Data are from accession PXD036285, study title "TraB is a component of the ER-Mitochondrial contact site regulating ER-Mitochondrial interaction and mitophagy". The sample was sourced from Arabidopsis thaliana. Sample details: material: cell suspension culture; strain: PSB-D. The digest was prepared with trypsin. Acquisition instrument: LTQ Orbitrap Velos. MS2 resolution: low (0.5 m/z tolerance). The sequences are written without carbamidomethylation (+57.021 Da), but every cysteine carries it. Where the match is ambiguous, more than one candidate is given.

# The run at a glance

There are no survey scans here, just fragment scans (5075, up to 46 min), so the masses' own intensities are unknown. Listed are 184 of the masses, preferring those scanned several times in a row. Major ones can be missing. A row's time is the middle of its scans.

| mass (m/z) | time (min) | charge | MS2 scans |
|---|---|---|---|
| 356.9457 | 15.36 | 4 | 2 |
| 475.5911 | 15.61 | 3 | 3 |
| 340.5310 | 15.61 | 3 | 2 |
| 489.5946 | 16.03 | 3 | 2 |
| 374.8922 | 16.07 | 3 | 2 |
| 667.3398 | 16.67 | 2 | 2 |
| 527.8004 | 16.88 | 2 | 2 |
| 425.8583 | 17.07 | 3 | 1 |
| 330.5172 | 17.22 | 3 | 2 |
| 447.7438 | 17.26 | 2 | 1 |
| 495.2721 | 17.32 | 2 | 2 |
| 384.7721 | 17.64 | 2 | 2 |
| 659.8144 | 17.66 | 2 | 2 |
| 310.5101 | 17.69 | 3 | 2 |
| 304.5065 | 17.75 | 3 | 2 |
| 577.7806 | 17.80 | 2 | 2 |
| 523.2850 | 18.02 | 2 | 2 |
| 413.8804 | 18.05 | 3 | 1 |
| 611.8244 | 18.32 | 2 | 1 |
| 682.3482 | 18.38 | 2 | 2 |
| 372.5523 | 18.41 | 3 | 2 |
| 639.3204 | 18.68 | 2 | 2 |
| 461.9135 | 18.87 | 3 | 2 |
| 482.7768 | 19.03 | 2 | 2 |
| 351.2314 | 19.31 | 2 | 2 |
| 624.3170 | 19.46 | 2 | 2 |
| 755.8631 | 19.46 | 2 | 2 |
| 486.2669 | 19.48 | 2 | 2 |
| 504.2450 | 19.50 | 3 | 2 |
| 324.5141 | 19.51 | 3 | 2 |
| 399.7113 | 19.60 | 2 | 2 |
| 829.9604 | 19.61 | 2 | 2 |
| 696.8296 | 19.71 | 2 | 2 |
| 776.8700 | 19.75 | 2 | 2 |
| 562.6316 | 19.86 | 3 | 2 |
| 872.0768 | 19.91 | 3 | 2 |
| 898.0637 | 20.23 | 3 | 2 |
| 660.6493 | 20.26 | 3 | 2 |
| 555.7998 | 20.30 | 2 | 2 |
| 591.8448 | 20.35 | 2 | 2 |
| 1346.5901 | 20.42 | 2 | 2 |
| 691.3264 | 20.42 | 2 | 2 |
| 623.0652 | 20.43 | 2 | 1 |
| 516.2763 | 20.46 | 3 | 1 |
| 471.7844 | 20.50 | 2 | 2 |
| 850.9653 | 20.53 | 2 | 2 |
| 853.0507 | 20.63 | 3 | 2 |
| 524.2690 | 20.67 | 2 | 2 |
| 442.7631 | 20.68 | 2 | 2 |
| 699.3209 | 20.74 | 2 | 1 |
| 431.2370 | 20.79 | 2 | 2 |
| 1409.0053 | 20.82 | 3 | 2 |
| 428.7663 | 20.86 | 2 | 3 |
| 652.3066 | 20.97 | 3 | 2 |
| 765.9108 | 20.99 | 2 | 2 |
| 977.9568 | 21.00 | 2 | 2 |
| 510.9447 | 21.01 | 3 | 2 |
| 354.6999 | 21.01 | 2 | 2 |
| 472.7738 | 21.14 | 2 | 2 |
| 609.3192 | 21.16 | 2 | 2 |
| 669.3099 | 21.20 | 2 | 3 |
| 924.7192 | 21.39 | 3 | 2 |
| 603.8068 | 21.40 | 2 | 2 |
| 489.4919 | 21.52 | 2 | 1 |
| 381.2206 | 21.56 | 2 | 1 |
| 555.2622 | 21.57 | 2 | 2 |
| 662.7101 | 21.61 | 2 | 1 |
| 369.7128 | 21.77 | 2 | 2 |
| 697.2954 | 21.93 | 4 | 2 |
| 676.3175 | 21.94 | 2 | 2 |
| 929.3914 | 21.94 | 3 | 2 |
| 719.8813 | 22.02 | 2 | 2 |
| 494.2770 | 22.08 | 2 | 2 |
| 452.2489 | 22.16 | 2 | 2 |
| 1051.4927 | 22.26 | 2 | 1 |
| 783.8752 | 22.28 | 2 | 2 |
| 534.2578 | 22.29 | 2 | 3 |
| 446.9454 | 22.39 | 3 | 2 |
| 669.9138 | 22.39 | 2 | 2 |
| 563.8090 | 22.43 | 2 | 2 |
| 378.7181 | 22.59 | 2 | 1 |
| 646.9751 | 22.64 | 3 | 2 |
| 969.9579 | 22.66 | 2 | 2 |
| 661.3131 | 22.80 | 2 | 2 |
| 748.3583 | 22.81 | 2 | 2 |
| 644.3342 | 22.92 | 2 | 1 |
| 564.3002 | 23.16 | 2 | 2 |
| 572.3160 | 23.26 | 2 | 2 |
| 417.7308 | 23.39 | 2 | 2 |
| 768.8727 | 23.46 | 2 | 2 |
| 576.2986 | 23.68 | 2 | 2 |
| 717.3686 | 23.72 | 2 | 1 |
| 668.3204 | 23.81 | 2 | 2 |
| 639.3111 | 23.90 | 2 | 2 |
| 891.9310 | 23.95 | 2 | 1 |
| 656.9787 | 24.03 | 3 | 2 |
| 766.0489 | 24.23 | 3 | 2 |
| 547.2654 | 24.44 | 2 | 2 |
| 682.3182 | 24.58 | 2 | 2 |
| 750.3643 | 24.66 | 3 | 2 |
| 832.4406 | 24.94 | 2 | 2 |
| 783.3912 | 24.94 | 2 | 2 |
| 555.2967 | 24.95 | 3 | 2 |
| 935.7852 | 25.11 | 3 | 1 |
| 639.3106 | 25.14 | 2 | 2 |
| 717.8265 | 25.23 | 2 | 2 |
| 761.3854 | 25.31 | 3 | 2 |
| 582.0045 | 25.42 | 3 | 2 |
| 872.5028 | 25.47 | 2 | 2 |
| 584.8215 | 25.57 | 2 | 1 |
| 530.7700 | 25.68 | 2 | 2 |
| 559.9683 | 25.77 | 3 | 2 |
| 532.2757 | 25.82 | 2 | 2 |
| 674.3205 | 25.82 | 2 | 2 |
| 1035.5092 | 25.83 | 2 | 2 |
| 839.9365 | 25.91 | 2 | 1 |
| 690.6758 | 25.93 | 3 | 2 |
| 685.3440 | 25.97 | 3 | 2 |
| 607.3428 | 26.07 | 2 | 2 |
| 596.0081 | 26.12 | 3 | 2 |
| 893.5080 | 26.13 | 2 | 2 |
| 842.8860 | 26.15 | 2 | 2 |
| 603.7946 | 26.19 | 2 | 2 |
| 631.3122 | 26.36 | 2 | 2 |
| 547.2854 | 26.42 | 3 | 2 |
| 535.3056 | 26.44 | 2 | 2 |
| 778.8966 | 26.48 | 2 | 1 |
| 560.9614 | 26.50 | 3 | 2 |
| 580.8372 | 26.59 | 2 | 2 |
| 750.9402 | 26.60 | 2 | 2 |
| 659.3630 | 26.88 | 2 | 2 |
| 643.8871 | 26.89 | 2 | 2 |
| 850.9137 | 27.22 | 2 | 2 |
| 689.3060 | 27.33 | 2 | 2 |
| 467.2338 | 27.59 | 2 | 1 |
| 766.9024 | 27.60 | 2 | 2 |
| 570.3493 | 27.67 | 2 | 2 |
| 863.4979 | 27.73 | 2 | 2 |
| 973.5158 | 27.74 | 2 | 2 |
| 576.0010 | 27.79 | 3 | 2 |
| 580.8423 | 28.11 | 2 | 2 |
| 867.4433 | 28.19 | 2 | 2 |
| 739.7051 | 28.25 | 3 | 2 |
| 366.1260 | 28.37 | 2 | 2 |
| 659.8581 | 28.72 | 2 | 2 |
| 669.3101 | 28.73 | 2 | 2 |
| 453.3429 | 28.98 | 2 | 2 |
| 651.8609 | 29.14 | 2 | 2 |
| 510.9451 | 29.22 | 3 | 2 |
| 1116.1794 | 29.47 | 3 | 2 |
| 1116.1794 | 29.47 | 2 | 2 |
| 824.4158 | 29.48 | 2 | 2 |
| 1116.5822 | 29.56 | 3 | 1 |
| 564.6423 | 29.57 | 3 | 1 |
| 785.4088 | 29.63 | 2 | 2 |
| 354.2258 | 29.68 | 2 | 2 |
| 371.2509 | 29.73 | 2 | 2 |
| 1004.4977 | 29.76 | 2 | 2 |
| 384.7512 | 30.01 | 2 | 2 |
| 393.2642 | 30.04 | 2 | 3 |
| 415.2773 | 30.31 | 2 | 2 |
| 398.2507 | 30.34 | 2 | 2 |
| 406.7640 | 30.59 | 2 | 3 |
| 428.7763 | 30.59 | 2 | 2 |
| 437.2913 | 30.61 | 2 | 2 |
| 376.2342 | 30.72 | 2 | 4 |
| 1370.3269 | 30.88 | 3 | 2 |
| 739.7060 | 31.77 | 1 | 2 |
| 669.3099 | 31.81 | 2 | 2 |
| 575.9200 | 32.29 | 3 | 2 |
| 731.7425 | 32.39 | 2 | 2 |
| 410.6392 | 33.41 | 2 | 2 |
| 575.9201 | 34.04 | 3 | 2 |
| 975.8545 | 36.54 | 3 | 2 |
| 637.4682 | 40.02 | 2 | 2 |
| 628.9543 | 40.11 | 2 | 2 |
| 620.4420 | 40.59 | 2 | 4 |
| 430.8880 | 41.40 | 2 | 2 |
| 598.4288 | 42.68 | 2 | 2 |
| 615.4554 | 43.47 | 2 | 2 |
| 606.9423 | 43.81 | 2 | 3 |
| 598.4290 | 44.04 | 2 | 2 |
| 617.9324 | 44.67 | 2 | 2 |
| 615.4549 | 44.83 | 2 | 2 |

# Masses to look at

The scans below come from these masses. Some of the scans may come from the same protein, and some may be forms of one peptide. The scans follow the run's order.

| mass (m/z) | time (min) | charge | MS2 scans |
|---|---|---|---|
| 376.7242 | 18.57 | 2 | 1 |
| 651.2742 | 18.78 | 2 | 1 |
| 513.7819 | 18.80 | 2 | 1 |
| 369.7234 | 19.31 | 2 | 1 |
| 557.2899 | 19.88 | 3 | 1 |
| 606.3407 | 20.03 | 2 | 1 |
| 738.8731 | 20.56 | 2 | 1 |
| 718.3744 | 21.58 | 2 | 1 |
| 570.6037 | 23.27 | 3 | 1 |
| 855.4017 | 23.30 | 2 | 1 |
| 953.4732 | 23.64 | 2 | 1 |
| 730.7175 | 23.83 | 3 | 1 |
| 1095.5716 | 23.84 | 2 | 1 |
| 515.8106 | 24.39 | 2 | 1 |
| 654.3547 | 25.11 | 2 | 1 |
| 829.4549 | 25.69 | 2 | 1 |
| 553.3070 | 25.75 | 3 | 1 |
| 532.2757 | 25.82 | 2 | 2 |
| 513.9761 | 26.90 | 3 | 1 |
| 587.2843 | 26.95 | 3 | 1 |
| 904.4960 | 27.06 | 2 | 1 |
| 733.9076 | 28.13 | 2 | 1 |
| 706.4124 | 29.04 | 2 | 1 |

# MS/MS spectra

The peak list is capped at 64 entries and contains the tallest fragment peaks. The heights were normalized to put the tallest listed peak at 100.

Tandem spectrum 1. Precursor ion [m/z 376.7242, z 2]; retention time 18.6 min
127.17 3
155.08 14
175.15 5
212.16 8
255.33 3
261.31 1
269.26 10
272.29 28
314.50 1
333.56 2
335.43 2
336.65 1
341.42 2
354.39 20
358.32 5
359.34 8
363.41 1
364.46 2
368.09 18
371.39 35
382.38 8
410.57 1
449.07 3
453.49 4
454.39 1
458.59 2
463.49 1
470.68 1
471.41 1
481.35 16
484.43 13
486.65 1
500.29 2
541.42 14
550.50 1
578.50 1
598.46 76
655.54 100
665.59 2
Best hit: VANPVPR (prob. 0.35); alternatively PSPAKPR (prob. 0.15); alternatively another sequence or form (prob. 0.50)
The evidence is split between these peptides.
Protein: DNA polymerase epsilon catalytic subunit A (POL2A, F4HW04), if the peptide is right
Identified fragments, taking the likeliest candidate:
127.17 3 none
155.08 14 none
175.15 5 y1
212.16 8 none
255.33 3 y2-NH3
261.31 1 none
269.26 10 none
272.29 28 y2
314.50 1 none
333.56 2 none
335.43 2 none
336.65 1 none
341.42 2 none
354.39 20 y3-NH3 or a4
358.32 5 none
359.34 8 none
363.41 1 none
364.46 2 none
368.09 18 precursor-H2O++
371.39 35 y3
382.38 8 b4
410.57 1 none
449.07 3 none
453.49 4 a5
454.39 1 none
458.59 2 none
463.49 1 none
470.68 1 none
471.41 1 none
481.35 16 b5
484.43 13 none
486.65 1 none
500.29 2 none
541.42 14 none
550.50 1 none
578.50 1 none
598.46 76 none
655.54 100 none
665.59 2 none

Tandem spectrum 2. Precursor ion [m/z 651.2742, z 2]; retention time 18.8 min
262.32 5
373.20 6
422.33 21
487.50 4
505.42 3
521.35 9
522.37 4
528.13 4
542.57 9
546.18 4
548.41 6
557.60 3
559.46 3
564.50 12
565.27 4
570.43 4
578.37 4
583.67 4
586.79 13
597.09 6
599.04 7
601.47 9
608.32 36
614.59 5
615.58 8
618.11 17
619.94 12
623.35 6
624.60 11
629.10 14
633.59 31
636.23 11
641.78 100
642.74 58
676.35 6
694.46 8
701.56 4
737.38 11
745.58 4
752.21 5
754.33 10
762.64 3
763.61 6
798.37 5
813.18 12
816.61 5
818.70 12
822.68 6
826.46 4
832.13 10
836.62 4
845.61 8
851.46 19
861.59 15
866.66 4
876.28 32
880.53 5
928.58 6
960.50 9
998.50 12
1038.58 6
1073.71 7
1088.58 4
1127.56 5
Best hit: SSEFNESVCSR (prob. 0.99)
Protein: Protein SINE2 (SINE2, Q9SQR5)
Identified fragments:
262.32 5 y2
373.20 6 none
422.33 21 y3
487.50 4 none
505.42 3 none
521.35 9 y4
522.37 4 y4 isotope
528.13 4 none
542.57 9 none
546.18 4 none
548.41 6 none
557.60 3 none
559.46 3 none
564.50 12 y9++
565.27 4 b5
570.43 4 none
578.37 4 none
583.67 4 none
586.79 13 none
597.09 6 none
599.04 7 none
601.47 9 none
608.32 36 y5
614.59 5 none
615.58 8 none
618.11 17 none
619.94 12 none
623.35 6 none
624.60 11 none
629.10 14 none
633.59 31 none
636.23 11 none
641.78 100 precursor-H2O++
642.74 58 none
676.35 6 b6-H2O
694.46 8 b6
701.56 4 none
737.38 11 y6
745.58 4 none
752.21 5 none
754.33 10 none
762.64 3 none
763.61 6 none
798.37 5 none
813.18 12 none
816.61 5 none
818.70 12 none
822.68 6 none
826.46 4 none
832.13 10 none
836.62 4 none
845.61 8 none
851.46 19 y7
861.59 15 none
866.66 4 none
876.28 32 none
880.53 5 b8
928.58 6 none
960.50 9 none
998.50 12 y8
1038.58 6 none
1073.71 7 none
1088.58 4 none
1127.56 5 none

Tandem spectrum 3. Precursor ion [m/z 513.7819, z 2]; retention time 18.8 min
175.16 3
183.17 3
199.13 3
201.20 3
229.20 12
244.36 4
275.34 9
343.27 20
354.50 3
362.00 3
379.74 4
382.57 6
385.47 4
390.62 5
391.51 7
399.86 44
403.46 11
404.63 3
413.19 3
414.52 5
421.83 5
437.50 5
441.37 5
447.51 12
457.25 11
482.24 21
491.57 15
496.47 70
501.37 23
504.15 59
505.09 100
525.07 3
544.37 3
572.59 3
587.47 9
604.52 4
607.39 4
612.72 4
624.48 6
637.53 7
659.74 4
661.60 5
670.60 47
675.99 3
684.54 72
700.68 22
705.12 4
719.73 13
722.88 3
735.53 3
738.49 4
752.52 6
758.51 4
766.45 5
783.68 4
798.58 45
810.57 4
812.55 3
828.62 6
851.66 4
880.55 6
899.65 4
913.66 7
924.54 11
Best hit: LDNPALQGAK (prob. 0.99)
Protein: Cryptochrome-2 (CRY2, Q96524)
Identified fragments:
175.16 3 none
183.17 3 none
199.13 3 none
201.20 3 none
229.20 12 b2
244.36 4 none
275.34 9 y3
343.27 20 b3
354.50 3 none
362.00 3 none
379.74 4 none
382.57 6 none
385.47 4 none
390.62 5 none
391.51 7 none
399.86 44 y8++
403.46 11 y4
404.63 3 y4 isotope
413.19 3 none
414.52 5 none
421.83 5 none
437.50 5 none
441.37 5 none
447.51 12 none
457.25 11 y9++
482.24 21 none
491.57 15 none
496.47 70 none
501.37 23 none
504.15 59 none
505.09 100 precursor-H2O++
525.07 3 none
544.37 3 none
572.59 3 none
587.47 9 y6
604.52 4 none
607.39 4 b6-NH3
612.72 4 none
624.48 6 b6
637.53 7 none
659.74 4 none
661.60 5 none
670.60 47 none
675.99 3 none
684.54 72 y7
700.68 22 none
705.12 4 none
719.73 13 none
722.88 3 none
735.53 3 b7-NH3
738.49 4 none
752.52 6 b7
758.51 4 none
766.45 5 none
783.68 4 none
798.58 45 y8
810.57 4 none
812.55 3 none
828.62 6 none
851.66 4 none
880.55 6 b9
899.65 4 none
913.66 7 y9
924.54 11 none

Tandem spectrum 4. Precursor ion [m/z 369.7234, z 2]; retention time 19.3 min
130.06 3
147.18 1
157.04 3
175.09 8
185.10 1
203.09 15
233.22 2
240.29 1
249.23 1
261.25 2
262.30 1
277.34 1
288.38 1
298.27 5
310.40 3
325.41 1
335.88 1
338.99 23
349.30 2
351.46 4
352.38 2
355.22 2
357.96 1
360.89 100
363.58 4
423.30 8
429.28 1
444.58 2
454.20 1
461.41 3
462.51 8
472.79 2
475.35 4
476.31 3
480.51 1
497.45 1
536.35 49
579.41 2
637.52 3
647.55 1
Best hit: not identified

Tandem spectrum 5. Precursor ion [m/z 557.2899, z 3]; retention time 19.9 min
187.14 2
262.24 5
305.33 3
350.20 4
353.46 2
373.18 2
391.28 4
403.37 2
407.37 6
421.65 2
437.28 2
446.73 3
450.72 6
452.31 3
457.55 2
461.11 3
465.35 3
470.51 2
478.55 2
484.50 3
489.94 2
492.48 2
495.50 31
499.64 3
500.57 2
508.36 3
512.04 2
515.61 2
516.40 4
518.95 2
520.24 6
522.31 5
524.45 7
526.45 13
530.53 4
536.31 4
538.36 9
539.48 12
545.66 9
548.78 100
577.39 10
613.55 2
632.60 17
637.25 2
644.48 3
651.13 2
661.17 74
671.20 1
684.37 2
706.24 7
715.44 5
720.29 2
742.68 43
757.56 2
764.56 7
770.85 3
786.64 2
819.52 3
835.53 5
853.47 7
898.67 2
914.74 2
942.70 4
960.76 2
Best hit: DAYGFPVRPQHVQR (prob. 0.99)
Protein: Rab-GAP TBC domain-containing protein (AXX17_At3g49570, A0A178V6P5)
Identified fragments:
187.14 2 none
262.24 5 none
305.33 3 none
350.20 4 b3
353.46 2 none
373.18 2 none
391.28 4 none
403.37 2 none
407.37 6 b4
421.65 2 none
437.28 2 none
446.73 3 none
450.72 6 none
452.31 3 none
457.55 2 none
461.11 3 y7++
465.35 3 none
470.51 2 none
478.55 2 none
484.50 3 none
489.94 2 none
492.48 2 none
495.50 31 y12+++
499.64 3 none
500.57 2 none
508.36 3 none
512.04 2 none
515.61 2 none
516.40 4 none
518.95 2 none
520.24 6 none
522.31 5 none
524.45 7 none
526.45 13 a5
530.53 4 none
536.31 4 b5-H2O
538.36 9 none
539.48 12 y4
545.66 9 none
548.78 100 none
577.39 10 none
613.55 2 none
632.60 17 y10++
637.25 2 none
644.48 3 none
651.13 2 none
661.17 74 y11++
671.20 1 none
684.37 2 none
706.24 7 none
715.44 5 none
720.29 2 none
742.68 43 y12++
757.56 2 none
764.56 7 y6
770.85 3 none
786.64 2 none
819.52 3 none
835.53 5 none
853.47 7 none
898.67 2 none
914.74 2 none
942.70 4 none
960.76 2 none

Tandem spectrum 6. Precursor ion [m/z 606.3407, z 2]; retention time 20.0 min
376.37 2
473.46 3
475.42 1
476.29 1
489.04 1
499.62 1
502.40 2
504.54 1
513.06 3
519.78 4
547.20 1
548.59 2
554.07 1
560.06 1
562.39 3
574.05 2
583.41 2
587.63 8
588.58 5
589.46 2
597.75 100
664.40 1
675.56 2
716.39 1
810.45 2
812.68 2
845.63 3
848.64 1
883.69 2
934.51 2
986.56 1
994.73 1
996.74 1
Best hit: QSLAHLSQSLK (prob. 0.99)
Protein: Cryptochrome-2 (CRY2, Q96524)
Identified fragments:
376.37 2 none
473.46 3 none
475.42 1 none
476.29 1 none
489.04 1 none
499.62 1 none
502.40 2 none
504.54 1 none
513.06 3 none
519.78 4 none
547.20 1 none
548.59 2 none
554.07 1 none
560.06 1 none
562.39 3 y5
574.05 2 none
583.41 2 none
587.63 8 none
588.58 5 none
589.46 2 none
597.75 100 precursor-H2O++
664.40 1 none
675.56 2 y6
716.39 1 none
810.45 2 none
812.68 2 y7
845.63 3 none
848.64 1 none
883.69 2 none
934.51 2 b9-H2O
986.56 1 none
994.73 1 none
996.74 1 none

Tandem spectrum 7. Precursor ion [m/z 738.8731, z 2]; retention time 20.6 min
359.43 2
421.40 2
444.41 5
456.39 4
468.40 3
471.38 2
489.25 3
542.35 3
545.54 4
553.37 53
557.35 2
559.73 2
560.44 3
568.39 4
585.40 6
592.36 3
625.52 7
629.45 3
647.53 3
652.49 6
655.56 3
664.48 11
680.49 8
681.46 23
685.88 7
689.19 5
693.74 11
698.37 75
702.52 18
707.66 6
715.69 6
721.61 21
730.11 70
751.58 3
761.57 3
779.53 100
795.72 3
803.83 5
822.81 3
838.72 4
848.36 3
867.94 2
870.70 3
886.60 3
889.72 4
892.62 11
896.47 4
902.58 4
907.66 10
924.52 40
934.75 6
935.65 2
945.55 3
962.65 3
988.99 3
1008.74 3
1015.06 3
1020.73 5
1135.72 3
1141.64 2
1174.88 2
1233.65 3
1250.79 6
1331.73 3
Best hit: NINDQIPEPPPSR (prob. 0.99)
Protein: Rab-GAP TBC domain-containing protein (AXX17_At3g49570, A0A178V6P5)
Identified fragments:
359.43 2 y3
421.40 2 none
444.41 5 none
456.39 4 y4
468.40 3 none
471.38 2 none
489.25 3 none
542.35 3 none
545.54 4 none
553.37 53 y5
557.35 2 a5
559.73 2 none
560.44 3 none
568.39 4 none
585.40 6 b5
592.36 3 none
625.52 7 y11++
629.45 3 none
647.53 3 none
652.49 6 none
655.56 3 none
664.48 11 y6-H2O
680.49 8 b6-H2O
681.46 23 b6-NH3
685.88 7 none
689.19 5 none
693.74 11 none
698.37 75 b6
702.52 18 none
707.66 6 none
715.69 6 none
721.61 21 none
730.11 70 precursor-H2O++
751.58 3 none
761.57 3 y7-H2O
779.53 100 y7
795.72 3 none
803.83 5 none
822.81 3 none
838.72 4 none
848.36 3 none
867.94 2 none
870.70 3 none
886.60 3 none
889.72 4 none
892.62 11 y8
896.47 4 none
902.58 4 none
907.66 10 b8-NH3
924.52 40 b8
934.75 6 none
935.65 2 none
945.55 3 none
962.65 3 none
988.99 3 none
1008.74 3 none
1015.06 3 none
1020.73 5 y9
1135.72 3 y10
1141.64 2 none
1174.88 2 none
1233.65 3 none
1250.79 6 none
1331.73 3 none

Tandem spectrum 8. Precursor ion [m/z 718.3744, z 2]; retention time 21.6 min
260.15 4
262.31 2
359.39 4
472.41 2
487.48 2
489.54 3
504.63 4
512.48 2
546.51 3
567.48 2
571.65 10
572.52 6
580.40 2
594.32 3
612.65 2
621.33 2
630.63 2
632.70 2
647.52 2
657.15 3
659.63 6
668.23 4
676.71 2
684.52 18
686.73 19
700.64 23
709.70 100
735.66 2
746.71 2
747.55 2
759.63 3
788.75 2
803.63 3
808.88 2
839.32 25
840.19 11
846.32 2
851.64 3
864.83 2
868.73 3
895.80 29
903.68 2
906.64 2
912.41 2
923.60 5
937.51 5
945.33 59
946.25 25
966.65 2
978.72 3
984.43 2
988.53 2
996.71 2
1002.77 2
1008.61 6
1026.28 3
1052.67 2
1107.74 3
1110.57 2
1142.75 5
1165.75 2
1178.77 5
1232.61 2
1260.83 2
Best hit: none found

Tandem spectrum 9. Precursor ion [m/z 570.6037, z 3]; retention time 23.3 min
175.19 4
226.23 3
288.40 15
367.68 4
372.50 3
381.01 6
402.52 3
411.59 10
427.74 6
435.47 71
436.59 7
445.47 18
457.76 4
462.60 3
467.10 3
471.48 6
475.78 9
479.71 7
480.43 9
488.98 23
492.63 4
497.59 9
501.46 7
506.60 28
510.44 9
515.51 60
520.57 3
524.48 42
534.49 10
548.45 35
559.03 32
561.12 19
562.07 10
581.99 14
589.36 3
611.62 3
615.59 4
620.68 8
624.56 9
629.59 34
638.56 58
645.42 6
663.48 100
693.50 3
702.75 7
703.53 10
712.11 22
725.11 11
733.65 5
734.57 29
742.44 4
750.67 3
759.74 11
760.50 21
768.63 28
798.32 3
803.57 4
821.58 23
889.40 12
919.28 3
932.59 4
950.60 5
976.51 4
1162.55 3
Best hit: DKNSEGEESADLFLR (prob. 0.99)
Protein: Cryptochrome-2 (CRY2, Q96524)
Identified fragments:
175.19 4 y1
226.23 3 b2-H2O
288.40 15 y2
367.68 4 none
372.50 3 none
381.01 6 b7++
402.52 3 none
411.59 10 y7++
427.74 6 none
435.47 71 y3
436.59 7 y3 isotope
445.47 18 b8++ or b4
457.76 4 none
462.60 3 none
467.10 3 none
471.48 6 none
475.78 9 y8++
479.71 7 none
480.43 9 none
488.98 23 b9++
492.63 4 none
497.59 9 none
501.46 7 none
506.60 28 none
510.44 9 none
515.51 60 b10-H2O++
520.57 3 none
524.48 42 b10++
534.49 10 none
548.45 35 y4
559.03 32 none
561.12 19 none
562.07 10 none
581.99 14 b11++
589.36 3 none
611.62 3 none
615.59 4 none
620.68 8 none
624.56 9 y11-H2O++
629.59 34 b12-H2O++
638.56 58 b12++
645.42 6 y5-H2O
663.48 100 y5
693.50 3 none
702.75 7 none
703.53 10 none
712.11 22 b13++
725.11 11 y13-H2O++
733.65 5 none
734.57 29 y6
742.44 4 b7-H2O
750.67 3 none
759.74 11 b14-H2O++
760.50 21 b7
768.63 28 b14++
798.32 3 y14++
803.57 4 y7-H2O
821.58 23 y7
889.40 12 b8
919.28 3 none
932.59 4 y8-H2O
950.60 5 y8
976.51 4 b9
1162.55 3 b11

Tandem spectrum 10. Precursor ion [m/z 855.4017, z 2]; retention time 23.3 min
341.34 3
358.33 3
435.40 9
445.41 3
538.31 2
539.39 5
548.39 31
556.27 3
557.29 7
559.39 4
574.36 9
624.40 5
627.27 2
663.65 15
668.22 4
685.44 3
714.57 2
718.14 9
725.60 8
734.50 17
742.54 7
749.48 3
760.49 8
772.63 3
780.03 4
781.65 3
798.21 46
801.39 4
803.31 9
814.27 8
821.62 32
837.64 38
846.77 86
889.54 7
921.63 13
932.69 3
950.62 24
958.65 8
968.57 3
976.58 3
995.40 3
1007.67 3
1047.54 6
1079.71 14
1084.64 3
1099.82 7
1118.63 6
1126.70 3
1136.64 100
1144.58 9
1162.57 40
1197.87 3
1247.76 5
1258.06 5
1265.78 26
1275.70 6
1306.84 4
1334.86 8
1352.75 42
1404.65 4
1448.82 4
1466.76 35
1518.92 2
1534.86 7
Same neutral mass as scan 9, at another charge and at about the same time. The peaks in common include scan 9's b11, y3, y4, y5, y6, y7, y8 and y14++.
Best hit: DKNSEGEESADLFLR (prob. 0.99)
Protein: Cryptochrome-2 (CRY2, Q96524)
Identified fragments:
341.34 3 b3-NH3
358.33 3 b3
435.40 9 y3
445.41 3 b4
538.31 2 none
539.39 5 none
548.39 31 y4
556.27 3 b5-H2O
557.29 7 b5-NH3
559.39 4 none
574.36 9 b5
624.40 5 none
627.27 2 none
663.65 15 y5
668.22 4 none
685.44 3 none
714.57 2 none
718.14 9 none
725.60 8 none
734.50 17 y6
742.54 7 b7-H2O
749.48 3 none
760.49 8 b7
772.63 3 none
780.03 4 none
781.65 3 none
798.21 46 y14++
801.39 4 none
803.31 9 none
814.27 8 none
821.62 32 y7
837.64 38 none
846.77 86 precursor-H2O++
889.54 7 b8
921.63 13 none
932.69 3 y8-H2O
950.62 24 y8
958.65 8 none
968.57 3 none
976.58 3 b9
995.40 3 none
1007.67 3 none
1047.54 6 b10
1079.71 14 y9
1084.64 3 none
1099.82 7 none
1118.63 6 y10-H2O
1126.70 3 none
1136.64 100 y10
1144.58 9 b11-H2O
1162.57 40 b11
1197.87 3 none
1247.76 5 none
1258.06 5 none
1265.78 26 y11
1275.70 6 b12
1306.84 4 none
1334.86 8 y12-H2O
1352.75 42 y12
1404.65 4 b13-H2O
1448.82 4 y13-H2O
1466.76 35 y13
1518.92 2 b14-NH3
1534.86 7 none

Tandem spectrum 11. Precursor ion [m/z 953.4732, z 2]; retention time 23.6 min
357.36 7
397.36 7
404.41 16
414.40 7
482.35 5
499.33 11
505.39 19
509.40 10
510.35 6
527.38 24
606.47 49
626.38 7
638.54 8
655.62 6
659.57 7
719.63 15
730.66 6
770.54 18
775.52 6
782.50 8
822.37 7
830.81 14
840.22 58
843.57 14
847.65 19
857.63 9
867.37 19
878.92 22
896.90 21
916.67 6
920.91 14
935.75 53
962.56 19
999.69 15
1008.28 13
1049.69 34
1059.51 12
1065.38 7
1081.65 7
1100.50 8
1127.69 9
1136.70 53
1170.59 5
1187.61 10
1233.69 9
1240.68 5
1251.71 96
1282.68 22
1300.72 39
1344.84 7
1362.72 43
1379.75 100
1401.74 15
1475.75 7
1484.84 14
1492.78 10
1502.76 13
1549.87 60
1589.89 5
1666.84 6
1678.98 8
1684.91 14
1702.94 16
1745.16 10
Best hit: NLEGIQDSSDQITTSLGK (prob. 0.99)
Protein: Cryptochrome-2 (CRY2, Q96524)
Identified fragments:
357.36 7 b3
397.36 7 b4-NH3
404.41 16 y4
414.40 7 b4
482.35 5 none
499.33 11 a5
505.39 19 y5
509.40 10 b5-H2O
510.35 6 none
527.38 24 b5
606.47 49 y6
626.38 7 y12++
638.54 8 b6-NH3
655.62 6 b6
659.57 7 none
719.63 15 y7
730.66 6 none
770.54 18 b7
775.52 6 y15++
782.50 8 none
822.37 7 none
830.81 14 none
840.22 58 y16++
843.57 14 none
847.65 19 y8
857.63 9 b8
867.37 19 none
878.92 22 none
896.90 21 y17++
916.67 6 a9
920.91 14 none
935.75 53 none
962.56 19 y9
999.69 15 none
1008.28 13 none
1049.69 34 y10
1059.51 12 b10
1065.38 7 none
1081.65 7 none
1100.50 8 none
1127.69 9 none
1136.70 53 y11
1170.59 5 b11-NH3
1187.61 10 b11
1233.69 9 y12-H2O
1240.68 5 none
1251.71 96 y12
1282.68 22 b12-H2O
1300.72 39 b12
1344.84 7 none
1362.72 43 y13-NH3
1379.75 100 y13
1401.74 15 b13
1475.75 7 y14-NH3
1484.84 14 b14-H2O
1492.78 10 y14
1502.76 13 b14
1549.87 60 y15
1589.89 5 b15
1666.84 6 none
1678.98 8 y16
1684.91 14 b16-H2O
1702.94 16 b16
1745.16 10 none

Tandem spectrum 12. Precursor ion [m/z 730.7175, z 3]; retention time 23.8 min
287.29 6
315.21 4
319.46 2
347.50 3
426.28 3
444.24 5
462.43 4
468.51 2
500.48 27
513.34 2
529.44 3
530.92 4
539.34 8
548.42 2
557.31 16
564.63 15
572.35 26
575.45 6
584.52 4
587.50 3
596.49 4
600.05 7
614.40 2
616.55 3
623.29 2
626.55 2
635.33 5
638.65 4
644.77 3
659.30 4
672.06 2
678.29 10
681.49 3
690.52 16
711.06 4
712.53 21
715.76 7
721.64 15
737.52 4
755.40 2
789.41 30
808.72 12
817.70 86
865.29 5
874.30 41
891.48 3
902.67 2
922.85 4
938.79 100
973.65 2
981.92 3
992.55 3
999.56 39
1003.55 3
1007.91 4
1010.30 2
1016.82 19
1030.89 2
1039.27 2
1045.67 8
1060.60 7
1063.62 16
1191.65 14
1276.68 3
Best hit: ASGVELGTNYAKPIVDIDTAR (prob. 0.99)
Protein: Cryptochrome-2 (CRY2, Q96524)
Identified fragments:
287.29 6 none
315.21 4 b4
319.46 2 none
347.50 3 none
426.28 3 b5-H2O
444.24 5 none
462.43 4 none
468.51 2 none
500.48 27 y9++
513.34 2 none
529.44 3 none
530.92 4 none
539.34 8 b6-H2O
548.42 2 none
557.31 16 b6
564.63 15 y10++
572.35 26 none
575.45 6 y5
584.52 4 none
587.50 3 none
596.49 4 none
600.05 7 y11++
614.40 2 b7
616.55 3 none
623.29 2 none
626.55 2 none
635.33 5 none
638.65 4 none
644.77 3 none
659.30 4 none
672.06 2 none
678.29 10 y19+++
681.49 3 y12++
690.52 16 y6
711.06 4 none
712.53 21 none
715.76 7 none
721.64 15 none
737.52 4 none
755.40 2 none
789.41 30 y7
808.72 12 b16++ or y15-H2O++
817.70 86 y15++
865.29 5 none
874.30 41 y16++
891.48 3 none
902.67 2 none
922.85 4 none
938.79 100 y17++
973.65 2 none
981.92 3 none
992.55 3 b10
999.56 39 y9
1003.55 3 none
1007.91 4 none
1010.30 2 none
1016.82 19 y19++
1030.89 2 none
1039.27 2 none
1045.67 8 none
1060.60 7 none
1063.62 16 b11
1191.65 14 b12
1276.68 3 none

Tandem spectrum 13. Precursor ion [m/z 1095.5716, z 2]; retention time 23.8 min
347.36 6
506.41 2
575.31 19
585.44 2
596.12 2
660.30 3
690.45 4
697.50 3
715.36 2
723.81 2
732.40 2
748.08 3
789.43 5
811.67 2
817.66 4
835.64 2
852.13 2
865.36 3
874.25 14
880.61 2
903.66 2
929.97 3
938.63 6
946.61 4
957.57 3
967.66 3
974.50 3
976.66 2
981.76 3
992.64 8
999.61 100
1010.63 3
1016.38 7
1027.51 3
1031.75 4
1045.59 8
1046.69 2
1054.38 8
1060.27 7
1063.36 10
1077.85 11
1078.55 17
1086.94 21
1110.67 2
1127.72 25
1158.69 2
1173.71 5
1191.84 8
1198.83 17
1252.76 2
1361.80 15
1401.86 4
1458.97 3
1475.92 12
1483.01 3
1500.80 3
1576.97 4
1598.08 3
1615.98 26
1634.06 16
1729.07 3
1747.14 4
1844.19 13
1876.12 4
The same neutral mass as scan 12, at another charge and at about the same time. Recurring here: that scan's b12, y5, y6, y7, y9, y15++, y16++ and y17++.
Best hit: ASGVELGTNYAKPIVDIDTAR (prob. 0.99)
Protein: Cryptochrome-2 (CRY2, Q96524)
Identified fragments:
347.36 6 y3
506.41 2 none
575.31 19 y5
585.44 2 none
596.12 2 none
660.30 3 none
690.45 4 y6
697.50 3 b8-H2O
715.36 2 b8
723.81 2 none
732.40 2 none
748.08 3 none
789.43 5 y7
811.67 2 b9-H2O
817.66 4 y15++
835.64 2 none
852.13 2 none
865.36 3 none
874.25 14 y16++
880.61 2 none
903.66 2 none
929.97 3 none
938.63 6 y17++
946.61 4 none
957.57 3 none
967.66 3 none
974.50 3 b10-H2O
976.66 2 none
981.76 3 y9-H2O
992.64 8 b10
999.61 100 y9
1010.63 3 none
1016.38 7 none
1027.51 3 none
1031.75 4 none
1045.59 8 b11-H2O
1046.69 2 none
1054.38 8 none
1060.27 7 y20++
1063.36 10 b11
1077.85 11 none
1078.55 17 none
1086.94 21 precursor-H2O++
1110.67 2 none
1127.72 25 y10
1158.69 2 none
1173.71 5 b12-H2O
1191.84 8 b12
1198.83 17 y11
1252.76 2 none
1361.80 15 y12
1401.86 4 b14
1458.97 3 y13-NH3
1475.92 12 y13
1483.01 3 b15-H2O
1500.80 3 b15
1576.97 4 y14
1598.08 3 b16-H2O
1615.98 26 b16
1634.06 16 y15
1729.07 3 none
1747.14 4 y16
1844.19 13 b18
1876.12 4 y17

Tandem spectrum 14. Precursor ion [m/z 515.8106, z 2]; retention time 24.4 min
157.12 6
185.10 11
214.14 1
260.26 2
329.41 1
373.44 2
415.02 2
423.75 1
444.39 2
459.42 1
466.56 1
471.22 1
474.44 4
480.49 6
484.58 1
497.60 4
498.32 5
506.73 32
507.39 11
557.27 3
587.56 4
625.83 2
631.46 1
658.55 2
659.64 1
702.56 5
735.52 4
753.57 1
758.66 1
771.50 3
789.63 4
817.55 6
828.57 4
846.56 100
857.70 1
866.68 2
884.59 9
Best hit: ALGSDLTLIK (prob. 0.99)
Protein: Cryptochrome-2 (CRY2, Q96524)
Identified fragments:
157.12 6 a2
185.10 11 b2
214.14 1 none
260.26 2 y2
329.41 1 none
373.44 2 y3
415.02 2 none
423.75 1 none
444.39 2 b5
459.42 1 none
466.56 1 none
471.22 1 none
474.44 4 y4
480.49 6 y9++
484.58 1 none
497.60 4 none
498.32 5 none
506.73 32 precursor-H2O++
507.39 11 none
557.27 3 b6
587.56 4 y5
625.83 2 none
631.46 1 none
658.55 2 b7
659.64 1 b7 isotope
702.56 5 y6
735.52 4 none
753.57 1 none
758.66 1 none
771.50 3 b8
789.63 4 y7
817.55 6 none
828.57 4 y8-H2O
846.56 100 y8
857.70 1 none
866.68 2 b9-H2O
884.59 9 b9

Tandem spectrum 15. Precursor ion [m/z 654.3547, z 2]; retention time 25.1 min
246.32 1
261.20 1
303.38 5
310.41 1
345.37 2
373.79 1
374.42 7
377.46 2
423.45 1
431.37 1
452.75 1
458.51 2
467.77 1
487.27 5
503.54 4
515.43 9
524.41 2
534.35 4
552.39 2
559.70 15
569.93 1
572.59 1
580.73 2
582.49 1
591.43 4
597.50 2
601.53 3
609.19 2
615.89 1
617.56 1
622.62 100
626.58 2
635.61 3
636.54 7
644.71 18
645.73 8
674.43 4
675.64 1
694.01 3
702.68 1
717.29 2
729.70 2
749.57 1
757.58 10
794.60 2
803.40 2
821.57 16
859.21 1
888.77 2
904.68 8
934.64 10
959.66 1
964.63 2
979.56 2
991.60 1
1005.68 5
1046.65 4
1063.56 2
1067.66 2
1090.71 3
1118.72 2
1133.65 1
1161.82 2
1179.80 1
Best hit: [Acetyl]-M[Oxidation]LAIFDKNVAK (prob. 0.99)
Protein: a variant or close relative of DUF3700 domain-containing protein (At5g43830, A0A178U6D3)
Identified fragments:
246.32 1 none
261.20 1 none
303.38 5 b2
310.41 1 none
345.37 2 none
373.79 1 none
374.42 7 b3
377.46 2 none
423.45 1 none
431.37 1 none
452.75 1 none
458.51 2 none
467.77 1 none
487.27 5 b4
503.54 4 y9++
515.43 9 none
524.41 2 none
534.35 4 none
552.39 2 none
559.70 15 y10++ or y5
569.93 1 none
572.59 1 none
580.73 2 none
582.49 1 none
591.43 4 none
597.50 2 none
601.53 3 none
609.19 2 none
615.89 1 none
617.56 1 none
622.62 100 none
626.58 2 none
635.61 3 none
636.54 7 none
644.71 18 none
645.73 8 none
674.43 4 y6
675.64 1 none
694.01 3 none
702.68 1 none
717.29 2 none
729.70 2 none
749.57 1 none
757.58 10 none
794.60 2 none
803.40 2 none
821.57 16 y7
859.21 1 none
888.77 2 none
904.68 8 none
934.64 10 y8
959.66 1 none
964.63 2 none
979.56 2 none
991.60 1 none
1005.68 5 y9
1046.65 4 none
1063.56 2 none
1067.66 2 none
1090.71 3 b9
1118.72 2 y10
1133.65 1 none
1161.82 2 b10
1179.80 1 none

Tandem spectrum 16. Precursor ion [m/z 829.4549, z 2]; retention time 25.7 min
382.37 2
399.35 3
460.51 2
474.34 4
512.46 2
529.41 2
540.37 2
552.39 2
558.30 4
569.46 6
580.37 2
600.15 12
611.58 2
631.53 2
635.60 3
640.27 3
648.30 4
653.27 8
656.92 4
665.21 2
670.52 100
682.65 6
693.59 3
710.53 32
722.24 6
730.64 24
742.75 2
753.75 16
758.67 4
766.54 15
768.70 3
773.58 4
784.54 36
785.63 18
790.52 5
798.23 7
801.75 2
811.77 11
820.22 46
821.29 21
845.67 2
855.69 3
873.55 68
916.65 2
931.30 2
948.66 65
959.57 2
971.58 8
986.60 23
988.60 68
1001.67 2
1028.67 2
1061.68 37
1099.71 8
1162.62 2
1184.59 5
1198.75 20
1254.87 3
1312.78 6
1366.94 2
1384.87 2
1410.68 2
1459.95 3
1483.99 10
Best hit: VVFNHLYDPVSLVR (prob. 0.99)
Protein: Cryptochrome-2 (CRY2, Q96524)
Identified fragments:
382.37 2 none
399.35 3 none
460.51 2 none
474.34 4 y4
512.46 2 none
529.41 2 none
540.37 2 none
552.39 2 none
558.30 4 none
569.46 6 a5
580.37 2 b5-NH3
600.15 12 y10++
611.58 2 none
631.53 2 none
635.60 3 none
640.27 3 none
648.30 4 none
653.27 8 none
656.92 4 y11++
665.21 2 none
670.52 100 y6
682.65 6 a6
693.59 3 b6-NH3
710.53 32 b6
722.24 6 none
730.64 24 y12++
742.75 2 none
753.75 16 none
758.67 4 none
766.54 15 none
768.70 3 none
773.58 4 none
784.54 36 none
785.63 18 none
790.52 5 none
798.23 7 none
801.75 2 none
811.77 11 none
820.22 46 precursor-H2O++
821.29 21 none
845.67 2 none
855.69 3 b7-H2O
873.55 68 b7
916.65 2 none
931.30 2 none
948.66 65 y8
959.57 2 none
971.58 8 b8-NH3
986.60 23 none
988.60 68 b8
1001.67 2 none
1028.67 2 none
1061.68 37 y9
1099.71 8 none
1162.62 2 none
1184.59 5 b10
1198.75 20 y10
1254.87 3 b11-NH3
1312.78 6 y11
1366.94 2 b12-H2O
1384.87 2 b12
1410.68 2 none
1459.95 3 y12
1483.99 10 b13

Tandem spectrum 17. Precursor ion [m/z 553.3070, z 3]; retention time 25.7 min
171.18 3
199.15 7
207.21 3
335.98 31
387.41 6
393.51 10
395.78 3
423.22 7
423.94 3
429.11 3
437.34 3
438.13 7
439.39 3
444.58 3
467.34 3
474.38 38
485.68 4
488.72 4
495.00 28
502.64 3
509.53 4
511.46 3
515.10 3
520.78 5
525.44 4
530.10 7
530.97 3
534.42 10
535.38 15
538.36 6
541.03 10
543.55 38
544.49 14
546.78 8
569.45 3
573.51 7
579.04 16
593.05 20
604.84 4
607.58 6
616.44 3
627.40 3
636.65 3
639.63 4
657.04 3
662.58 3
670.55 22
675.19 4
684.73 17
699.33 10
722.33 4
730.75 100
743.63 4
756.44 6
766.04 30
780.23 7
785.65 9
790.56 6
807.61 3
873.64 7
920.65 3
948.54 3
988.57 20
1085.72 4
Same neutral mass as scan 16, in a different charge state and at about the same time. The peaks in common include scan 16's b7, b8, y4, y6, y8, y11++ and y12++.
Best hit: VVFNHLYDPVSLVR (prob. 0.99)
Protein: Cryptochrome-2 (CRY2, Q96524)
Identified fragments:
171.18 3 a2
199.15 7 none
207.21 3 none
335.98 31 y6++
387.41 6 y3
393.51 10 y7++
395.78 3 none
423.22 7 none
423.94 3 none
429.11 3 none
437.34 3 b7++
438.13 7 none
439.39 3 none
444.58 3 none
467.34 3 none
474.38 38 y4
485.68 4 none
488.72 4 none
495.00 28 b8++
502.64 3 none
509.53 4 none
511.46 3 none
515.10 3 none
520.78 5 none
525.44 4 none
530.10 7 none
530.97 3 none
534.42 10 b9-H2O++
535.38 15 none
538.36 6 none
541.03 10 none
543.55 38 b9++
544.49 14 none
546.78 8 none
569.45 3 a5
573.51 7 y5
579.04 16 none
593.05 20 b10++
604.84 4 none
607.58 6 none
616.44 3 none
627.40 3 none
636.65 3 none
639.63 4 none
657.04 3 y11++
662.58 3 none
670.55 22 y6
675.19 4 none
684.73 17 none
699.33 10 none
722.33 4 none
730.75 100 y12++
743.63 4 none
756.44 6 none
766.04 30 none
780.23 7 y13++
785.65 9 y7
790.56 6 none
807.61 3 none
873.64 7 b7
920.65 3 none
948.54 3 y8
988.57 20 b8
1085.72 4 b9

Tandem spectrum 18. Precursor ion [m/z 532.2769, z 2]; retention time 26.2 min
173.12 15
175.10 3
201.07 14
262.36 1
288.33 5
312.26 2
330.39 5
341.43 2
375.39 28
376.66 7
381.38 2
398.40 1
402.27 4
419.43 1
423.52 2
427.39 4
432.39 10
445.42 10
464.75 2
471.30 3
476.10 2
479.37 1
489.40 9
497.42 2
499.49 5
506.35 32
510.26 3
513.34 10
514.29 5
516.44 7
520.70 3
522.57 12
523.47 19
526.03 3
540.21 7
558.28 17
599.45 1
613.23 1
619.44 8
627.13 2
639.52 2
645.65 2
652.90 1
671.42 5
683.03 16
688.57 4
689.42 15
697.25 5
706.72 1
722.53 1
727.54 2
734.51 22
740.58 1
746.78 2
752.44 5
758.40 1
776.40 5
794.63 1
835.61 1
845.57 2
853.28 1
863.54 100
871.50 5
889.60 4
Best hit: SIEDLMSIR (prob. 0.99)
Protein: Rab-GAP TBC domain-containing protein (AXX17_At3g49570, A0A178V6P5)
Identified fragments:
173.12 15 a2
175.10 3 y1
201.07 14 b2
262.36 1 none
288.33 5 y2
312.26 2 b3-H2O
330.39 5 b3
341.43 2 none
375.39 28 y3
376.66 7 none
381.38 2 none
398.40 1 none
402.27 4 none
419.43 1 none
423.52 2 none
427.39 4 b4-H2O
432.39 10 y7++
445.42 10 b4
464.75 2 none
471.30 3 none
476.10 2 none
479.37 1 none
489.40 9 none
497.42 2 none
499.49 5 none
506.35 32 y4
510.26 3 none
513.34 10 none
514.29 5 none
516.44 7 none
520.70 3 none
522.57 12 none
523.47 19 precursor-H2O++
526.03 3 none
540.21 7 none
558.28 17 b5
599.45 1 none
613.23 1 none
619.44 8 y5
627.13 2 none
639.52 2 none
645.65 2 none
652.90 1 none
671.42 5 b6-H2O
683.03 16 none
688.57 4 none
689.42 15 b6
697.25 5 none
706.72 1 none
722.53 1 none
727.54 2 none
734.51 22 y6
740.58 1 none
746.78 2 none
752.44 5 none
758.40 1 none
776.40 5 b7
794.63 1 none
835.61 1 none
845.57 2 y7-H2O
853.28 1 none
863.54 100 y7
871.50 5 b8-H2O
889.60 4 b8

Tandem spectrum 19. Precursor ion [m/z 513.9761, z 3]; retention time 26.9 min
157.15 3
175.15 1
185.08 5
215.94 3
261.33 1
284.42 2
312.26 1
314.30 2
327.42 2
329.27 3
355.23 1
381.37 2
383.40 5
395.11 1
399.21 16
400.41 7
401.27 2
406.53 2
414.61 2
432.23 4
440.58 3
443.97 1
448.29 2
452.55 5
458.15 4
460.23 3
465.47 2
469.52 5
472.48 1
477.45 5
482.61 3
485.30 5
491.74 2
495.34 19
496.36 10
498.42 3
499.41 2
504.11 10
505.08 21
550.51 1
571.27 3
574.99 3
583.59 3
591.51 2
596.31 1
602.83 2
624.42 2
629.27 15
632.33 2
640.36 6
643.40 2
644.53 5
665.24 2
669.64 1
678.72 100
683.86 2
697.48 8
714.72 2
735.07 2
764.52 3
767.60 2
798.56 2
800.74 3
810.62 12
Best hit: AIVDDILPPAFLKK (prob. 0.90)
Protein: MA3 DOMAIN-CONTAINING TRANSLATION REGULATORY FACTOR 2 (MRF2, O80548)
Identified fragments:
157.15 3 a2
175.15 1 none
185.08 5 b2
215.94 3 none
261.33 1 none
284.42 2 none
312.26 1 none
314.30 2 none
327.42 2 none
329.27 3 none
355.23 1 none
381.37 2 none
383.40 5 none
395.11 1 none
399.21 16 b4
400.41 7 none
401.27 2 none
406.53 2 none
414.61 2 none
432.23 4 none
440.58 3 none
443.97 1 none
448.29 2 none
452.55 5 none
458.15 4 none
460.23 3 none
465.47 2 none
469.52 5 none
472.48 1 none
477.45 5 none
482.61 3 none
485.30 5 none
491.74 2 none
495.34 19 none
496.36 10 none
498.42 3 none
499.41 2 none
504.11 10 none
505.08 21 y9-H2O++ or y9-NH3++
550.51 1 none
571.27 3 none
574.99 3 none
583.59 3 none
591.51 2 none
596.31 1 none
602.83 2 none
624.42 2 none
629.27 15 y11++
632.33 2 none
640.36 6 none
643.40 2 none
644.53 5 none
665.24 2 none
669.64 1 none
678.72 100 y12++
683.86 2 none
697.48 8 b13++
714.72 2 none
735.07 2 none
764.52 3 none
767.60 2 none
798.56 2 none
800.74 3 none
810.62 12 none

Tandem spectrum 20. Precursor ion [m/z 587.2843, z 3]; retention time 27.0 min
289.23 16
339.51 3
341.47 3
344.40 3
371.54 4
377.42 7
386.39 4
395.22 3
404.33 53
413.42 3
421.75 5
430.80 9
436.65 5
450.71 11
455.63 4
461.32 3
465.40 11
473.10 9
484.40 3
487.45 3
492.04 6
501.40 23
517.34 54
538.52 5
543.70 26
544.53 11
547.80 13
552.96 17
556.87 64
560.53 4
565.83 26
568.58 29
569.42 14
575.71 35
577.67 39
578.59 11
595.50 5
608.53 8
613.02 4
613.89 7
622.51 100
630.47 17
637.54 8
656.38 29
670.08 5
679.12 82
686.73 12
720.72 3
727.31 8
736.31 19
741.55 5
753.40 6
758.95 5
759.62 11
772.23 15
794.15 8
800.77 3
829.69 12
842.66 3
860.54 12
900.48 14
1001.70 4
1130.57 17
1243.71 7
Best hit: HGFAQDPFTELLDNR (prob. 0.99)
Protein: Protein SINE2 (SINE2, Q9SQR5)
Identified fragments:
289.23 16 y2
339.51 3 none
341.47 3 none
344.40 3 none
371.54 4 none
377.42 7 b7++
386.39 4 none
395.22 3 b4-H2O
404.33 53 y3
413.42 3 b4
421.75 5 y7-H2O++
430.80 9 y7++
436.65 5 none
450.71 11 b8++
455.63 4 none
461.32 3 none
465.40 11 none
473.10 9 none
484.40 3 none
487.45 3 none
492.04 6 none
501.40 23 b9++
517.34 54 y4
538.52 5 none
543.70 26 none
544.53 11 none
547.80 13 none
552.96 17 y9++
556.87 64 b10-H2O++
560.53 4 none
565.83 26 b10++
568.58 29 none
569.42 14 none
575.71 35 none
577.67 39 none
578.59 11 none
595.50 5 none
608.53 8 none
613.02 4 none
613.89 7 none
622.51 100 b11++
630.47 17 y5
637.54 8 none
656.38 29 b6
670.08 5 none
679.12 82 b12++
686.73 12 none
720.72 3 none
727.31 8 none
736.31 19 b13++ or b7-NH3
741.55 5 y6-H2O
753.40 6 b7
758.95 5 none
759.62 11 y6
772.23 15 none
794.15 8 none
800.77 3 none
829.69 12 none
842.66 3 none
860.54 12 y7
900.48 14 b8
1001.70 4 none
1130.57 17 b10
1243.71 7 b11

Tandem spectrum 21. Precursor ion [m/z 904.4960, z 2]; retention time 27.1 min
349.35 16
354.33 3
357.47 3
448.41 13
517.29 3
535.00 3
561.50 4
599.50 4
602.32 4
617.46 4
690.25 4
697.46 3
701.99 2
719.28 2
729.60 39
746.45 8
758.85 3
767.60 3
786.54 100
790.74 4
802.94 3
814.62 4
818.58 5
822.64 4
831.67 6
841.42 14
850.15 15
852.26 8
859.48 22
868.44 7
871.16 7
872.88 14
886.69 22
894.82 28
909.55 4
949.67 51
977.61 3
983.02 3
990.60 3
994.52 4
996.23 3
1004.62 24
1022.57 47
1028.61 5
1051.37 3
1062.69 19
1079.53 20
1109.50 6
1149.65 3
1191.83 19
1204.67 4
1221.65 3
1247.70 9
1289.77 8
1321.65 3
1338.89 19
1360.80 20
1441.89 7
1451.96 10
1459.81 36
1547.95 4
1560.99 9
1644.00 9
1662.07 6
Best hit: TALALM[Oxidation]ELYGPALVTTK (prob. 0.99)
Protein: Rab-GAP TBC domain-containing protein (AXX17_At3g49570, A0A178V6P5)
Identified fragments:
349.35 16 y3
354.33 3 none
357.47 3 b4
448.41 13 y4
517.29 3 none
535.00 3 none
561.50 4 y5
599.50 4 b6-H2O
602.32 4 none
617.46 4 b6
690.25 4 none
697.46 3 none
701.99 2 none
719.28 2 none
729.60 39 y7
746.45 8 b7
758.85 3 none
767.60 3 none
786.54 100 y8
790.74 4 none
802.94 3 none
814.62 4 none
818.58 5 y15++
822.64 4 none
831.67 6 none
841.42 14 b8-H2O
850.15 15 none
852.26 8 none
859.48 22 b8
868.44 7 none
871.16 7 none
872.88 14 none
886.69 22 none
894.82 28 none
909.55 4 none
949.67 51 y9
977.61 3 none
983.02 3 none
990.60 3 none
994.52 4 a9
996.23 3 none
1004.62 24 b9-H2O
1022.57 47 b9
1028.61 5 none
1051.37 3 none
1062.69 19 y10
1079.53 20 b10
1109.50 6 none
1149.65 3 none
1191.83 19 y11
1204.67 4 none
1221.65 3 none
1247.70 9 b12
1289.77 8 none
1321.65 3 y12-NH3
1338.89 19 y12
1360.80 20 b13
1441.89 7 b14-H2O
1451.96 10 y13
1459.81 36 b14
1547.95 4 none
1560.99 9 b15
1644.00 9 b16-H2O
1662.07 6 b16

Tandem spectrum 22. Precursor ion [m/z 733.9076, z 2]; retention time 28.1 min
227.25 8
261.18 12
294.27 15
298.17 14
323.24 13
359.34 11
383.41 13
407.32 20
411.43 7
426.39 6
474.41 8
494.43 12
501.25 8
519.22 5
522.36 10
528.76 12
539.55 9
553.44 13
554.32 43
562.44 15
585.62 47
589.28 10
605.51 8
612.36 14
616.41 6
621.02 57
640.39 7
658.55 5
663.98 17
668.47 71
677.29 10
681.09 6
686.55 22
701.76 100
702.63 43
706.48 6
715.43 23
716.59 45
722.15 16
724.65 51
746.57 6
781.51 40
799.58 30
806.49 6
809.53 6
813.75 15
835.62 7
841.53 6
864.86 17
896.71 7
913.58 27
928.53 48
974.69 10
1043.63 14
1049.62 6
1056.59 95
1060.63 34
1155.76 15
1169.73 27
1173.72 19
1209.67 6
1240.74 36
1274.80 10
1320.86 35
Best hit: LLAIQM[Oxidation]LNFLM[Oxidation]K (prob. 0.99)
Protein: Protein SINE2 (SINE2, Q9SQR5)
Identified fragments:
227.25 8 b2
261.18 12 none
294.27 15 y2
298.17 14 b3
323.24 13 none
359.34 11 none
383.41 13 a4
407.32 20 y3
411.43 7 b4
426.39 6 none
474.41 8 none
494.43 12 none
501.25 8 none
519.22 5 none
522.36 10 b5-NH3
528.76 12 y8++
539.55 9 b5
553.44 13 none
554.32 43 y4
562.44 15 none
585.62 47 y9++
589.28 10 none
605.51 8 none
612.36 14 none
616.41 6 none
621.02 57 y10++
640.39 7 none
658.55 5 a6
663.98 17 none
668.47 71 y5
677.29 10 none
681.09 6 none
686.55 22 b6
701.76 100 none
702.63 43 none
706.48 6 none
715.43 23 none
716.59 45 none
722.15 16 none
724.65 51 precursor-H2O++
746.57 6 none
781.51 40 y6
799.58 30 b7
806.49 6 none
809.53 6 none
813.75 15 none
835.62 7 none
841.53 6 none
864.86 17 none
896.71 7 b8-NH3
913.58 27 b8
928.53 48 y7
974.69 10 none
1043.63 14 b9-NH3
1049.62 6 none
1056.59 95 y8
1060.63 34 b9
1155.76 15 b10-H2O
1169.73 27 y9
1173.72 19 b10
1209.67 6 none
1240.74 36 y10
1274.80 10 none
1320.86 35 b11

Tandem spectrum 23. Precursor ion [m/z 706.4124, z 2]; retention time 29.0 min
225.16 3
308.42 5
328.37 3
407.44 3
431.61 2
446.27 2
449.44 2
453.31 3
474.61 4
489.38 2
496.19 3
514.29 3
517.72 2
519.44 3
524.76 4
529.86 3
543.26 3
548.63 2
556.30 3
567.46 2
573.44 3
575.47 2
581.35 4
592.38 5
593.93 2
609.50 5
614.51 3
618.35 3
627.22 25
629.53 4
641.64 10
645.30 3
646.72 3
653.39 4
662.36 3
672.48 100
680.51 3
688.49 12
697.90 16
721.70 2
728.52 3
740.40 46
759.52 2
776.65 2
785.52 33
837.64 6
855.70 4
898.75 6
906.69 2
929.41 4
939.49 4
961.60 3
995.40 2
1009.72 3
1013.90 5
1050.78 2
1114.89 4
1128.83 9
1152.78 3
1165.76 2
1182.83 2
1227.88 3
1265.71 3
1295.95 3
Best hit: AIVDDILPPAFLK (prob. 0.99)
Protein: MA3 DOMAIN-CONTAINING TRANSLATION REGULATORY FACTOR 2 (MRF2, O80548)
Identified fragments:
225.16 3 none
308.42 5 none
328.37 3 none
407.44 3 y3
431.61 2 none
446.27 2 none
449.44 2 none
453.31 3 none
474.61 4 none
489.38 2 none
496.19 3 none
514.29 3 b5
517.72 2 none
519.44 3 none
524.76 4 none
529.86 3 none
543.26 3 none
548.63 2 none
556.30 3 none
567.46 2 none
573.44 3 none
575.47 2 y5
581.35 4 none
592.38 5 none
593.93 2 none
609.50 5 b6-H2O
614.51 3 none
618.35 3 none
627.22 25 b6
629.53 4 none
641.64 10 none
645.30 3 none
646.72 3 none
653.39 4 none
662.36 3 none
672.48 100 y6
680.51 3 none
688.49 12 none
697.90 16 none
721.70 2 none
728.52 3 none
740.40 46 b7
759.52 2 none
776.65 2 none
785.52 33 y7
837.64 6 b8
855.70 4 none
898.75 6 y8
906.69 2 none
929.41 4 none
939.49 4 none
961.60 3 none
995.40 2 none
1009.72 3 none
1013.90 5 none
1050.78 2 none
1114.89 4 none
1128.83 9 y10
1152.78 3 b11
1165.76 2 none
1182.83 2 none
1227.88 3 y11
1265.71 3 b12
1295.95 3 none

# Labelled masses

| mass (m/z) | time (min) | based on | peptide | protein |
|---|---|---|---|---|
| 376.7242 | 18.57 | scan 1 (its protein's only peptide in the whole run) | VANPVPR (only a guess) | POL2A, if the peptide is right (rests on one peptide) |
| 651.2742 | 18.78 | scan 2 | SSEFNESVCSR | SINE2 |
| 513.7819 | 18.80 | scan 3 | LDNPALQGAK | CRY2 |
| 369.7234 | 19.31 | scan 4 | unknown | - |
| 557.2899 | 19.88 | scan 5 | DAYGFPVRPQHVQR | Rab-GAP TBC domain-containing protein (A0A178V6P5) |
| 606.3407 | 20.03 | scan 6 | QSLAHLSQSLK | CRY2 |
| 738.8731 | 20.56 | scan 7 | NINDQIPEPPPSR | Rab-GAP TBC domain-containing protein (A0A178V6P5) |
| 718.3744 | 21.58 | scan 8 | unknown | - |
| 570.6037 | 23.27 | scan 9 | DKNSEGEESADLFLR | CRY2 |
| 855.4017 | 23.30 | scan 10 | DKNSEGEESADLFLR | CRY2 |
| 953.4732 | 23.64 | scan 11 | NLEGIQDSSDQITTSLGK | CRY2 |
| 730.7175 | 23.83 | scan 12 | ASGVELGTNYAKPIVDIDTAR | CRY2 |
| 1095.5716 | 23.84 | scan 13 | ASGVELGTNYAKPIVDIDTAR | CRY2 |
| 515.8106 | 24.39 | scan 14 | ALGSDLTLIK | CRY2 |
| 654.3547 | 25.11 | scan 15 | [Acetyl]-M[Oxidation]LAIFDKNVAK | a variant or close relative of DUF3700 domain-containing protein (A0A178U6D3) |
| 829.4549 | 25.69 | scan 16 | VVFNHLYDPVSLVR | CRY2 |
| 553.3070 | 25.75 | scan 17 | VVFNHLYDPVSLVR | CRY2 |
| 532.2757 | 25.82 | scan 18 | SIEDLMSIR | Rab-GAP TBC domain-containing protein (A0A178V6P5) |
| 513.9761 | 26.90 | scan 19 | AIVDDILPPAFLKK | MRF2 |
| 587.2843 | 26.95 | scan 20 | HGFAQDPFTELLDNR | SINE2 |
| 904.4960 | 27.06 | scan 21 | TALALM[Oxidation]ELYGPALVTTK | Rab-GAP TBC domain-containing protein (A0A178V6P5) |
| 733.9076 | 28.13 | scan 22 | LLAIQM[Oxidation]LNFLM[Oxidation]K | SINE2 |
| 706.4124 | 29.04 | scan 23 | AIVDDILPPAFLK | MRF2 |

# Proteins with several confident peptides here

- Scans 2, 20 and 22: 3 peptides of Protein SINE2 (SINE2, Q9SQR5). These scans cover residues 240-251, 407-417 and 443-457 of its 554 residues.
- Scans 3, 6, 9, 10, 11, 12, 13, 14, 16 and 17: 7 peptides of Cryptochrome-2 (CRY2, Q96524). These scans cover residues 58-78, 98-111, 275-289, 413-422, 458-478 and 591-608 of its 612 residues.
- Scans 5, 7, 18 and 21: 4 peptides of Rab-GAP TBC domain-containing protein (AXX17_At3g49570, A0A178V6P5). These scans cover residues 29-42, 148-156, 460-476 and 761-773 of its 827 residues.
- Scans 19 and 23: 2 peptides of MA3 DOMAIN-CONTAINING TRANSLATION REGULATORY FACTOR 2 (MRF2, O80548). These scans cover residues 195-208 of its 693 residues.